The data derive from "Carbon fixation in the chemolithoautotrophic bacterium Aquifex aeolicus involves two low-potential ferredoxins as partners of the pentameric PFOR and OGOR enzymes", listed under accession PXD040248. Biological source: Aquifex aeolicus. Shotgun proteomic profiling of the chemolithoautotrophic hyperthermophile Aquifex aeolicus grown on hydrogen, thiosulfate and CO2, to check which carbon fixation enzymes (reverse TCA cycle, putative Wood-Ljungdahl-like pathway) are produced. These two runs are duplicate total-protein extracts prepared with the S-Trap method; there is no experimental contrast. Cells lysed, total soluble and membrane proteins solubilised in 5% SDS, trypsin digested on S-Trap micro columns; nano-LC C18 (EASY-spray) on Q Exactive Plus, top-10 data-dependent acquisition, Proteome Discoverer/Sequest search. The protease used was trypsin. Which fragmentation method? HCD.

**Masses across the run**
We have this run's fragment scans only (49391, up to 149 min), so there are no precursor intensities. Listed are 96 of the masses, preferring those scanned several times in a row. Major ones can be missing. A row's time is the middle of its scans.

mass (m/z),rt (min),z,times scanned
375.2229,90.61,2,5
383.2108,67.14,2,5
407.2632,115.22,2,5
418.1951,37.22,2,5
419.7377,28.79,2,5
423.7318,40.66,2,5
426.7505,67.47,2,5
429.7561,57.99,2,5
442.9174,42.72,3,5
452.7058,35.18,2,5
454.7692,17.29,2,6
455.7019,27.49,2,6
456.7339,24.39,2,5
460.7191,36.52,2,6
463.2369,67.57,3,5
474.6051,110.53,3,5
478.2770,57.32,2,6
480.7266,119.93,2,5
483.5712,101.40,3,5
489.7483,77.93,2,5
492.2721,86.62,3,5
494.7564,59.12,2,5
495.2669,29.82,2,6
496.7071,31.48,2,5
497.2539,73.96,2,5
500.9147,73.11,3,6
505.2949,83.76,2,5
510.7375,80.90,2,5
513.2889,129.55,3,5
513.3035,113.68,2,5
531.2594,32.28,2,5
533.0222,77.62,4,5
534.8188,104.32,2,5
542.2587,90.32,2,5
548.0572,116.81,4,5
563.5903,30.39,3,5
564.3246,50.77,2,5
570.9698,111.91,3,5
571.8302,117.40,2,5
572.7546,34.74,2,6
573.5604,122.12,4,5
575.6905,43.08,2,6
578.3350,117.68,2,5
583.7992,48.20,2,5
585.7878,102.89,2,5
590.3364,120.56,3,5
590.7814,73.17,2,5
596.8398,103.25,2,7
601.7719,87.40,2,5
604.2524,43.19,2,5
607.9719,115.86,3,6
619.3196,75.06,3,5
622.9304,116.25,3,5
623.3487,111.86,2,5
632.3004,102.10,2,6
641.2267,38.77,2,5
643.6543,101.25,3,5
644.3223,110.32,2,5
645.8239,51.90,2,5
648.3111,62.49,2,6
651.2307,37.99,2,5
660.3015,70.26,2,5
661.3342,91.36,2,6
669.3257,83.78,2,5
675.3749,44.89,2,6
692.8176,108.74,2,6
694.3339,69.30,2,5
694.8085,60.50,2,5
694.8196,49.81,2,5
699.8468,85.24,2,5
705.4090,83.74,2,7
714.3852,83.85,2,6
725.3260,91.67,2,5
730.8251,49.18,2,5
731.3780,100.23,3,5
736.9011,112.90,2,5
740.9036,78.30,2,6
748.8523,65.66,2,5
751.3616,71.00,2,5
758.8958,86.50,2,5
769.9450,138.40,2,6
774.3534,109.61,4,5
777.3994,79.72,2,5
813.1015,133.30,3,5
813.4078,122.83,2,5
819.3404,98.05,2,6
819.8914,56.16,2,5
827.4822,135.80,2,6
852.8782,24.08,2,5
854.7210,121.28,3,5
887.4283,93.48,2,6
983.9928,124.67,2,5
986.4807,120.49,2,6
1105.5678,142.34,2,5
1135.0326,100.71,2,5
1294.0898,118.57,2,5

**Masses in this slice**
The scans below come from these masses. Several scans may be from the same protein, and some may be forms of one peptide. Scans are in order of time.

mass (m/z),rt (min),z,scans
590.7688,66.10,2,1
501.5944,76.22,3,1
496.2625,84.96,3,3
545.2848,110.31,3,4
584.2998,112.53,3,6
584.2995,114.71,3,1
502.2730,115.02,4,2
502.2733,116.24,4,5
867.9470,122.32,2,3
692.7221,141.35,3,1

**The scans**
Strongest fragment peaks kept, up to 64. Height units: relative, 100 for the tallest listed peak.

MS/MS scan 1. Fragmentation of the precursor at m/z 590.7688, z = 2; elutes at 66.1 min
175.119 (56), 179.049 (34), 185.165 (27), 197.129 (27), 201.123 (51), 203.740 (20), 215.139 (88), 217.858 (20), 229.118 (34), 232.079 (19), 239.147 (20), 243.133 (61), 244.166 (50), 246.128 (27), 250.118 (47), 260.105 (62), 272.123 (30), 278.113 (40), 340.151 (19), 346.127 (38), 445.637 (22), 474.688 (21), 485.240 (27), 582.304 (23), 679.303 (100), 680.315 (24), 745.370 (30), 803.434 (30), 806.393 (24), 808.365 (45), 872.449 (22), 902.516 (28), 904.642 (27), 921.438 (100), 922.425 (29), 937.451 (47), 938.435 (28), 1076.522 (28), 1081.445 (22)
Match: VC[+57.0215]IEPDYER
Probability: 0.95
Next best: none
From: Uncharacterized protein aq_2145 (aq_2145, O67901)
Fragment ions: y1 175.119, y5 679.303, y5++ 340.151, y7 921.438, y8 1081.445, b2 260.105

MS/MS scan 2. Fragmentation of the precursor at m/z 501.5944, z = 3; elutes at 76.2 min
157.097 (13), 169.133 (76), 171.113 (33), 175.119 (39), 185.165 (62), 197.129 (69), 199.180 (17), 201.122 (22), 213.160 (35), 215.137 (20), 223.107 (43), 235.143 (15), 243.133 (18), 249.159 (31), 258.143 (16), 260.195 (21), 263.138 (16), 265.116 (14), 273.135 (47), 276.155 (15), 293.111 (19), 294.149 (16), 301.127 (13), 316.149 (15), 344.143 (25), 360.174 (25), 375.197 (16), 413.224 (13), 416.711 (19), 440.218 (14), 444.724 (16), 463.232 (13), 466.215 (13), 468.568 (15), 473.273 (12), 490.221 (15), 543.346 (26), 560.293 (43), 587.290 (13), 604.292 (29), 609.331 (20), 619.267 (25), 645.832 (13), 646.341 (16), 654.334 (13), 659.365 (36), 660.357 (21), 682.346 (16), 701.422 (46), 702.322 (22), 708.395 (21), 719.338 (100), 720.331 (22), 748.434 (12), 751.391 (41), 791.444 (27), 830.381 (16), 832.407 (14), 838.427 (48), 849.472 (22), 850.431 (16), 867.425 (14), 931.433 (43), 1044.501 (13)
Match: VPVYITQDM[+15.9949]VGHK
Probability: 0.99
Next best: none
From: Small ribosomal subunit protein uS19 (rpsS, O66435)
Fragment ions: y5 587.290, y5++ 294.149, y6 702.322, y7 830.381, y8 931.433, y8++ 466.215, y9 1044.501, y10++ 604.292, y12+++ 468.568, b2 197.129, y8-CH4SO 867.425, a2 169.133

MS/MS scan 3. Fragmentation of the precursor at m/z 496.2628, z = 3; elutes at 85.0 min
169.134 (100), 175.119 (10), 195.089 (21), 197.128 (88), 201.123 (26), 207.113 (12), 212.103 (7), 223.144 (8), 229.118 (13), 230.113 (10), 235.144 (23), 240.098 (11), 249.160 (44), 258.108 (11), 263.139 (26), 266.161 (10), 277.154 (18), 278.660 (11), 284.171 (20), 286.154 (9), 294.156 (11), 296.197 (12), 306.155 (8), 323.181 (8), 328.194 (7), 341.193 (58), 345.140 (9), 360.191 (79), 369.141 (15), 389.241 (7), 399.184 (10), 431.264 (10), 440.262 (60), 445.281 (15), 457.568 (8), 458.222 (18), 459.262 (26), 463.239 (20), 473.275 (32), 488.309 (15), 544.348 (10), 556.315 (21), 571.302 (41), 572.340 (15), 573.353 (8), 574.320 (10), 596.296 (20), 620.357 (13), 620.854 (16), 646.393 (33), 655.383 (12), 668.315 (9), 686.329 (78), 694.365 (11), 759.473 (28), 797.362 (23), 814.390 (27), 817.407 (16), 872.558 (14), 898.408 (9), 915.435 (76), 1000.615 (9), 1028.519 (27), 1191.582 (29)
Compared with scan 2, the neutral mass is about 15.99 Da lighter. Shared peaks include scan 2's b2. Moved by the same mass, divided by the ion's charge: that scan's y5 to 571.302, y5++ to 286.154, y6 to 686.329, y7 to 814.390, y8 to 915.435.
Match: VPVYITQDMVGHK
Probability: 0.99
Next best: none
From: Small ribosomal subunit protein uS19 (rpsS, O66435)
Fragment ions: y2 284.171, y3 341.193, y4 440.262, y5 571.302, y5++ 286.154, y6 686.329, y7 814.390, y8 915.435, y8++ 458.222, y9 1028.519, y10 1191.582, y10++ 596.296, y12+++ 463.239, b2 197.128, b3 296.197, b4 459.262, b5 572.340, y2-H2O 266.161, y3-H2O 323.181, y6-H2O 668.315, y7-NH3 797.362, y7-NH3++ 399.184, y8-NH3 898.408, b6-H2O 655.383, a2 169.134, a4 431.264, a5 544.348, GH internal 195.089, TQ-H2O internal 212.103, TQ internal 230.113, VY-CO internal 235.144, YI-CO internal 249.160, VY internal 263.139, YI internal 277.154, VGH internal 294.156, TQD internal 345.140, PVY internal 360.191, PVYI internal 473.275, PVYIT internal 574.320

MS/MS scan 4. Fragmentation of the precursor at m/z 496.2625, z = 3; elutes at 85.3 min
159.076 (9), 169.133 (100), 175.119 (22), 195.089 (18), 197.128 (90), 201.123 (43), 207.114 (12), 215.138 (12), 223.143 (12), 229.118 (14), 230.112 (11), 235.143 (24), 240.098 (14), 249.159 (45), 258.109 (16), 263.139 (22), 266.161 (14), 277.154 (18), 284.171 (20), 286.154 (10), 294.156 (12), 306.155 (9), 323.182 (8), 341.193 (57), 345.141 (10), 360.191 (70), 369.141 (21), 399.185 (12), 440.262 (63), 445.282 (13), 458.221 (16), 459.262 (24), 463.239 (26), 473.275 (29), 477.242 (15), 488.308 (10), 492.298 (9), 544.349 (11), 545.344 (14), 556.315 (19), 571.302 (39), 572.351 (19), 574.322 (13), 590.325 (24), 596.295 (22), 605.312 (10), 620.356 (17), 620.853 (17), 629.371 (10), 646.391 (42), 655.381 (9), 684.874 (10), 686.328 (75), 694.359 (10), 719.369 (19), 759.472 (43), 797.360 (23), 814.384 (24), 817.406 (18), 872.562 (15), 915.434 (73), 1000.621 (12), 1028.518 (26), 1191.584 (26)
The same precursor as scan 3 and at about the same time. Recurring here: scan 3's y6, y7, y8, y8++, y9, y10, y10++ and y12+++.
Match: VPVYITQDMVGHK
Probability: 0.99
Next best: none
From: Small ribosomal subunit protein uS19 (rpsS, O66435)
Fragment ions: y2 284.171, y3 341.193, y4 440.262, y5 571.302, y5++ 286.154, y6 686.328, y7 814.384, y8 915.434, y8++ 458.221, y9 1028.518, y10 1191.584, y10++ 596.295, y12++ 694.359, y12+++ 463.239, b2 197.128, b4 459.262, y2-H2O 266.161, y3-H2O 323.182, y7-NH3 797.360, y7-NH3++ 399.185, b6-H2O 655.381, a2 169.133, GH internal 195.089, IT internal 215.138, TQ internal 230.112, VY-CO internal 235.143, YI-CO internal 249.159, VY internal 263.139, YI internal 277.154, VGH internal 294.156, TQD internal 345.141, PVY internal 360.191, PVYI internal 473.275, PVYIT internal 574.322

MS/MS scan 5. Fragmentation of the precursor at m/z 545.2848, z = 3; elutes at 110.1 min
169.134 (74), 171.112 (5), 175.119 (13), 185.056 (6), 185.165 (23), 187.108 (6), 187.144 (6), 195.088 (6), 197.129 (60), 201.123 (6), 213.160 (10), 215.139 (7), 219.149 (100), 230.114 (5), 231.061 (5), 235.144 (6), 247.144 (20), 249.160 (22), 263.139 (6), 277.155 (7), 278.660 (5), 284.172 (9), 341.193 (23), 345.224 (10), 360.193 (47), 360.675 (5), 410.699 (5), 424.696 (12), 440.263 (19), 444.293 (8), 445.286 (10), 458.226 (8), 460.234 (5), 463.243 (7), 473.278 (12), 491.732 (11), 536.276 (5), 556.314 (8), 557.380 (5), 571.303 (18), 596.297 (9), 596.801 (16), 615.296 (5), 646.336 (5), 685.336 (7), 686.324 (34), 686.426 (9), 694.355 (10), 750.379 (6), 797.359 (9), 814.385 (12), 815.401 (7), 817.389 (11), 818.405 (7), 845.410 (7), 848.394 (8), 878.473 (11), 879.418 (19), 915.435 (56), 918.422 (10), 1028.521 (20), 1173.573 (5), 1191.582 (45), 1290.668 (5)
Against scan 3, the neutral mass is about 147.07 Da heavier. The peaks in common include that scan's y6, y7, y8, y8++, y9, y10, y10++ and y12+++.
Match: FVPVYITQDMVGHK
Probability: 0.99
Next best: none
From: Small ribosomal subunit protein uS19 (rpsS, O66435)
Fragment ions: y2 284.172, y3 341.193, y4 440.263, y5 571.303, y6 686.324, y7 814.385, y8 915.435, y8++ 458.226, y9 1028.521, y10 1191.582, y10++ 596.297, y12++ 694.355, y12+++ 463.243, b2 247.144, y7-NH3 797.359, y10-H2O 1173.573, a2 219.149, VP-CO internal 169.134, IT-CO internal 187.144, GH internal 195.088, VP internal 197.129, IT internal 215.139, TQ internal 230.114, VY-CO internal 235.144, YI-CO internal 249.160, VY internal 263.139, YI internal 277.155, PVY internal 360.193, PVYI internal 473.278

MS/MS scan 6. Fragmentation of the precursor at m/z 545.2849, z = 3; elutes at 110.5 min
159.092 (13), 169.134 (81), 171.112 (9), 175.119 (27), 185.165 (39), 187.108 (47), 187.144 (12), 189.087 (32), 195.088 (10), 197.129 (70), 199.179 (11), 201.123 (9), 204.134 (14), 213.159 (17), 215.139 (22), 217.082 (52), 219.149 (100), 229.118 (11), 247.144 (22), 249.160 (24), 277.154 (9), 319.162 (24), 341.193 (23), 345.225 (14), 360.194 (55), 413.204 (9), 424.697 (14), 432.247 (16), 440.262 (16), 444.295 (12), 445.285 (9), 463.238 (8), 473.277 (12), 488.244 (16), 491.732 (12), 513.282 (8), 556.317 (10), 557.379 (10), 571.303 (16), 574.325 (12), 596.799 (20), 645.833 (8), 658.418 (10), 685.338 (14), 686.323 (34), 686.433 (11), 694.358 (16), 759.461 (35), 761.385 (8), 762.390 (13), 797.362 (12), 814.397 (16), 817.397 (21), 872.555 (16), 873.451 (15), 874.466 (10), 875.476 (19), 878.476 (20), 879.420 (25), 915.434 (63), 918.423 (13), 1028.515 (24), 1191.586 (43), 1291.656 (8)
Same precursor as scan 5 and at about the same time. Shared peaks include scan 5's y5, y6, y7, y8, y9, y10, y12++ and y12+++.
Match: FVPVYITQDMVGHK
Probability: 0.99
Next best: none
From: Small ribosomal subunit protein uS19 (rpsS, O66435)
Fragment ions: y3 341.193, y4 440.262, y5 571.303, y6 686.323, y7 814.397, y8 915.434, y9 1028.515, y10 1191.586, y11++ 645.833, y12++ 694.358, y12+++ 463.238, b2 247.144, y7-NH3 797.362, a2 219.149, PVY internal 360.194, PVYI internal 473.277, PVYIT internal 574.325

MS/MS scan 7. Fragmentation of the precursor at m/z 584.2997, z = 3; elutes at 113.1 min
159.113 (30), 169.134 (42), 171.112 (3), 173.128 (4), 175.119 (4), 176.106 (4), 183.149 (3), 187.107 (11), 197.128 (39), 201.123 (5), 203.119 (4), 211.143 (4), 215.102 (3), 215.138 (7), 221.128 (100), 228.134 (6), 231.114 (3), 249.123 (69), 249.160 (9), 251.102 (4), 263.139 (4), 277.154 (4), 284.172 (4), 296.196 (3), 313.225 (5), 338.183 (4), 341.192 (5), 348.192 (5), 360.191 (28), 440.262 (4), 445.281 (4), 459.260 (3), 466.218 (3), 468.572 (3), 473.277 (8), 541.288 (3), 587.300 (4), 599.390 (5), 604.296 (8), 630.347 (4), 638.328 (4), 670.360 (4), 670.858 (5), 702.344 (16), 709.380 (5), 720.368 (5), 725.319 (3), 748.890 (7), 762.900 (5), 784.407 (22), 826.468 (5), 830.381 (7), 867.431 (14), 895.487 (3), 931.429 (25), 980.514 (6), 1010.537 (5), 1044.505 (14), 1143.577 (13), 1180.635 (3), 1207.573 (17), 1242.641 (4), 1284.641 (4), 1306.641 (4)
Compared with scan 2, the neutral mass is about 248.12 Da heavier. The peaks in common include scan 2's y5, y7, y8, y8++, y9, y10++ and y12+++.
Match: TFVPVYITQDM[+15.9949]VGHK
Probability: 0.99
Next best: none
From: Small ribosomal subunit protein uS19 (rpsS, O66435)
Fragment ions: y2 284.172, y3 341.192, y4 440.262, y5 587.300, y7 830.381, y8 931.429, y8++ 466.218, y9 1044.505, y10 1207.573, y10++ 604.296, y11 1306.641, y12++ 702.344, y12+++ 468.572, b2 249.123, b3 348.192, y6-CH4SO 638.328, y8-CH4SO 867.431, y9-CH4SO 980.514, y10-CH4SO 1143.577, y11-CH4SO 1242.641, b2-H2O 231.114, a2 221.128, VP-CO internal 169.134, VP internal 197.128, IT internal 215.138, YI-CO internal 249.160, VY internal 263.139, YI internal 277.154, VPV internal 296.196, PVY internal 360.191, VPVY internal 459.260, PVYI internal 473.277

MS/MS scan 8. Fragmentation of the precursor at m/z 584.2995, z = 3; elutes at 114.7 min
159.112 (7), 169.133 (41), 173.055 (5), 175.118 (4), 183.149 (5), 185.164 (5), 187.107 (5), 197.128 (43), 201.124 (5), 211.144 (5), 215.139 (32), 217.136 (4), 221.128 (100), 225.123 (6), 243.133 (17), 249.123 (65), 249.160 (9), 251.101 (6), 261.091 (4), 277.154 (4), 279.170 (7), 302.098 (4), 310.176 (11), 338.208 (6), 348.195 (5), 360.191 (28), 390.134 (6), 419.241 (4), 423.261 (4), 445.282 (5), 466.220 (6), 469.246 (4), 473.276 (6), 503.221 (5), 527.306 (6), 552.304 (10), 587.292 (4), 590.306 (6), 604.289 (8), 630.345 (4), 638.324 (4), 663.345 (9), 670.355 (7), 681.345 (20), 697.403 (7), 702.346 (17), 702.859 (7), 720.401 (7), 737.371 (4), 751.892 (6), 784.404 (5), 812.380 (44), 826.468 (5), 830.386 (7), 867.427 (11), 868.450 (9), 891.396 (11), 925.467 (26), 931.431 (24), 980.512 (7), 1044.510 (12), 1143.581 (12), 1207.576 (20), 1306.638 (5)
The same precursor as scan 7, but 2 min later. Recurring here: scan 7's y7, y8, y8++, y9, y10, y10++, y11 and y12++.
Match: TFVPVYITQDM[+15.9949]VGHK
Probability: 0.99
Next best: none
From: Small ribosomal subunit protein uS19 (rpsS, O66435)
Fragment ions: y5 587.292, y7 830.386, y8 931.431, y8++ 466.220, y9 1044.510, y10 1207.576, y10++ 604.289, y11 1306.638, y12++ 702.346, y13++ 751.892, b2 249.123, b3 348.195, y6-CH4SO 638.324, y7-H2O 812.380, y8-CH4SO 867.427, y9-CH4SO 980.512, y10-CH4SO 1143.581, y12-CH4SO++ 670.355, a2 221.128, VP-CO internal 169.133, VP internal 197.128, IT internal 215.139, YI-CO internal 249.160, YI internal 277.154, PVY internal 360.191, PVYI internal 473.276

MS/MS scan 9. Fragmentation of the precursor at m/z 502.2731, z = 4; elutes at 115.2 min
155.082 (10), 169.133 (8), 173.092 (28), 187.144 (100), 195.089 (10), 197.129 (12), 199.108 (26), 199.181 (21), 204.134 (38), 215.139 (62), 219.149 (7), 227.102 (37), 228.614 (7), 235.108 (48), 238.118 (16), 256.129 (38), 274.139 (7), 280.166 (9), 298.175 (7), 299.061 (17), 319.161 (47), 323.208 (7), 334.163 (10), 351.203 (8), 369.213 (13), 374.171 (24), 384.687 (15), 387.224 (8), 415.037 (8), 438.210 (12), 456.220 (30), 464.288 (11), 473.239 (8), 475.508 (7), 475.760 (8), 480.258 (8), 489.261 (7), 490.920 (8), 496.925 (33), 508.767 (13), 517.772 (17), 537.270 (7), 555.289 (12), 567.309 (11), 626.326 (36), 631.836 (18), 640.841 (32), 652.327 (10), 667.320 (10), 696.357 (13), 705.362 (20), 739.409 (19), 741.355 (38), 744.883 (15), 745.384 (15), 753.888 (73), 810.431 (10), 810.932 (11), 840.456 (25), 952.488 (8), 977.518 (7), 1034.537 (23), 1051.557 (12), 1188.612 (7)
Match: ATTIIPEFVGHTIAVHN[+0.9840]GK
Probability: 0.99
Next best: none
From: Small ribosomal subunit protein uS19 (rpsS, O66435)
Fragment ions: y2 204.134, y3 319.161, y4 456.220, y4++ 228.614, y5 555.289, y6 626.326, y7 739.409, y8 840.456, y9 977.518, y9++ 489.261, y10 1034.537, y10++ 517.772, y11++ 567.309, y12++ 640.841, y13++ 705.362, y14++ 753.888, y15++ 810.431, b2 173.092, b3 274.139, b4 387.224, y4-H2O 438.210, y9-H2O++ 480.258, y10-H2O++ 508.767, y12-H2O++ 631.836, y13-H2O++ 696.357, y14-H2O++ 744.883, b2-H2O 155.082, b3-H2O 256.129, b4-H2O 369.213, TI-CO internal 187.144, GH internal 195.089, TI-H2O internal 197.129, PE-CO internal 199.108, TI internal 215.139, PE internal 227.102, PEF internal 374.171, PEFV internal 473.239, PEFVGH internal 667.320, y14-H2O++ 13C 745.384, y15++ 13C 810.932

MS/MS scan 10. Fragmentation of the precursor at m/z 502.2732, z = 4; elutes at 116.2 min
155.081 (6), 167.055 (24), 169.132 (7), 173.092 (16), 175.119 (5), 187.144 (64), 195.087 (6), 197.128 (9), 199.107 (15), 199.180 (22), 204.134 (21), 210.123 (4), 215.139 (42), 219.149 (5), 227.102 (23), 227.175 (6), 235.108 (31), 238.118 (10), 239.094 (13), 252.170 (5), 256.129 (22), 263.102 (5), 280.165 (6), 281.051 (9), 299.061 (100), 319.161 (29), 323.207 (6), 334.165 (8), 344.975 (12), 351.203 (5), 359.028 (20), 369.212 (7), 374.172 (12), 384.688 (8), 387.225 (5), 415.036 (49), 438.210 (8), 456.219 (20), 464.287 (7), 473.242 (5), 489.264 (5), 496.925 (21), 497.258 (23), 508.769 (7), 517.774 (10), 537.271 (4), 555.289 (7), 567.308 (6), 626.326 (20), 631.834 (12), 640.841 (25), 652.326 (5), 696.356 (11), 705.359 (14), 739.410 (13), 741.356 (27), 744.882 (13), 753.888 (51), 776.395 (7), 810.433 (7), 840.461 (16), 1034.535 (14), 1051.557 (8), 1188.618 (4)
The same precursor as scan 9. The peaks in common include that scan's y9++, y10, y10++, y11++, y12++, y13++, y14++ and y15++.
Match: ATTIIPEFVGHTIAVHN[+0.9840]GK
Probability: 0.99
Next best: none
From: Small ribosomal subunit protein uS19 (rpsS, O66435)
Fragment ions: y2 204.134, y3 319.161, y4 456.219, y5 555.289, y6 626.326, y7 739.410, y8 840.461, y9++ 489.264, y10 1034.535, y10++ 517.774, y11++ 567.308, y12++ 640.841, y13++ 705.359, y14++ 753.888, y15++ 810.433, b2 173.092, b4 387.225, y4-H2O 438.210, y10-H2O++ 508.769, y12-H2O++ 631.834, y13-H2O++ 696.356, y14-H2O++ 744.882, b2-H2O 155.081, b3-H2O 256.129, b4-H2O 369.212, PEF internal 374.172, PEFV internal 473.242

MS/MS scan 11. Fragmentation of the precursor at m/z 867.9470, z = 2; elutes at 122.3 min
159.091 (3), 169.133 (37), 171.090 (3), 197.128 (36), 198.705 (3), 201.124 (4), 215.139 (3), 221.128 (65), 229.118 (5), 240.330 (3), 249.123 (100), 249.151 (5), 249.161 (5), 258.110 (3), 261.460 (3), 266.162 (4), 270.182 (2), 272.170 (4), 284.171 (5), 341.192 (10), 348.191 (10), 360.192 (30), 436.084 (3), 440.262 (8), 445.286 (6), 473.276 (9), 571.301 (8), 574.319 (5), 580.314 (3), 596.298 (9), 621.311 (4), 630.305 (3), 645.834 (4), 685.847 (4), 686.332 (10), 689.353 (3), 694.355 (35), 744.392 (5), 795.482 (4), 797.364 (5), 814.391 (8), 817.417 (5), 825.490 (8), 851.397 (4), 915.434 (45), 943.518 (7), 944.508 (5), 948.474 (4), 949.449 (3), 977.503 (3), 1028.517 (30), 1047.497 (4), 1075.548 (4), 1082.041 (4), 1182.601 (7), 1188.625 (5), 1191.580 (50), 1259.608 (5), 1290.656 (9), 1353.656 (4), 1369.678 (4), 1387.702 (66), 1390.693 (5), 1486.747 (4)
Relative to scan 8, this peptide measures about 16.00 Da lighter. Shared peaks include scan 8's b2 and b3. Shifted by that mass: that scan's y5 to 571.301, y7 to 814.391, y8 to 915.434, y9 to 1028.517, y10 to 1191.580.
Match: TFVPVYITQDMVGHK
Probability: 0.99
Next best: none
From: Small ribosomal subunit protein uS19 (rpsS, O66435)
Fragment ions: y2 284.171, y3 341.192, y4 440.262, y5 571.301, y6 686.332, y7 814.391, y8 915.434, y9 1028.517, y10 1191.580, y10++ 596.298, y11 1290.656, y11++ 645.834, y12 1387.702, y12++ 694.355, y14++ 817.417, b2 249.123, b3 348.191, y2-H2O 266.162, y7-NH3 797.364, y12-NH3++ 685.847, a2 221.128, VP-CO internal 169.133, VP internal 197.128, IT internal 215.139, PVY internal 360.192, PVYI internal 473.276, PVYIT internal 574.319

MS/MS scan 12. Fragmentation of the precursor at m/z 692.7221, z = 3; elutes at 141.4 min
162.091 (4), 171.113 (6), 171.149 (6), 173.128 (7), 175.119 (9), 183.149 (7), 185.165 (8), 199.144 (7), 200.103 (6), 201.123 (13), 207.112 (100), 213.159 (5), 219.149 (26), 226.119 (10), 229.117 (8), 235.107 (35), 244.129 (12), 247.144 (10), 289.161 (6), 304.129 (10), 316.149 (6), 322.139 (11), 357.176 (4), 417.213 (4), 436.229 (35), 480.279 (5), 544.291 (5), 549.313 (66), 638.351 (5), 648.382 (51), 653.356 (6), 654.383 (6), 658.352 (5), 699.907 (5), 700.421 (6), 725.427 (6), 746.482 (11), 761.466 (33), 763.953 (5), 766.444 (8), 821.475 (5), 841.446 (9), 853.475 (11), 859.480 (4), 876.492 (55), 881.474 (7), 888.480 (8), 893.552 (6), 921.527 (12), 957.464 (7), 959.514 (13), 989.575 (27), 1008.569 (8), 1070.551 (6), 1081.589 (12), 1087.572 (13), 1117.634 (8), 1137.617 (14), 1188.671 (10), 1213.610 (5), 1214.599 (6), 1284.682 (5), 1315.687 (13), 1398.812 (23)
Match: SFSLDKPIAQLDLVLFNR
Probability: 0.99
Next best: none
From: Uncharacterized protein aq_2145 (aq_2145, O67901)
Fragment ions: y1 175.119, y2 289.161, y3 436.229, y4 549.313, y5 648.382, y6 761.466, y7 876.492, y8 989.575, y9 1117.634, y10 1188.671, y12 1398.812, y12++ 699.907, y13++ 763.953, y14++ 821.475, y16++ 921.527, b2 235.107, b3 322.139, b8 888.480, b9 959.514, b10 1087.572, b10++ 544.291, b12 1315.687, b12++ 658.352, b3-H2O 304.129, b4-H2O 417.213, b10-NH3 1070.551, a2 207.112, SL-CO internal 173.128, LV-CO internal 185.165, AQ internal 200.103, SL internal 201.123, LV internal 213.159, LD internal 229.117, DK internal 244.129, SLD internal 316.149, QLD internal 357.176, PIAQLD internal 638.351

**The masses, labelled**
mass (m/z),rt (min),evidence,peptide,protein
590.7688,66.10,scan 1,VC[+57.0215]IEPDYER,aq_2145
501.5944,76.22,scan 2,VPVYITQDM[+15.9949]VGHK,rpsS
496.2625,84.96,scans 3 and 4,VPVYITQDMVGHK,rpsS
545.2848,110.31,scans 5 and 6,FVPVYITQDMVGHK,rpsS
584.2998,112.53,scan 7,TFVPVYITQDM[+15.9949]VGHK,rpsS
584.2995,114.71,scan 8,TFVPVYITQDM[+15.9949]VGHK,rpsS
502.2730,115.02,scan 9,ATTIIPEFVGHTIAVHN[+0.9840]GK,rpsS
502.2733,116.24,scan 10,ATTIIPEFVGHTIAVHN[+0.9840]GK,rpsS
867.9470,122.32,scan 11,TFVPVYITQDMVGHK,rpsS
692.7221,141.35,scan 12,SFSLDKPIAQLDLVLFNR,aq_2145

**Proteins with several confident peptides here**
- Scans 1 and 12: 2 peptides of Uncharacterized protein aq_2145 (aq_2145, O67901). These scans cover residues 153-170 and 197-205 of its 216 residues.
- Scans 2, 3, 4, 5, 6, 7, 8, 9, 10 and 11: 4 peptides of Small ribosomal subunit protein uS19 (rpsS, O66435). These scans cover residues 129-162 of its 186 residues.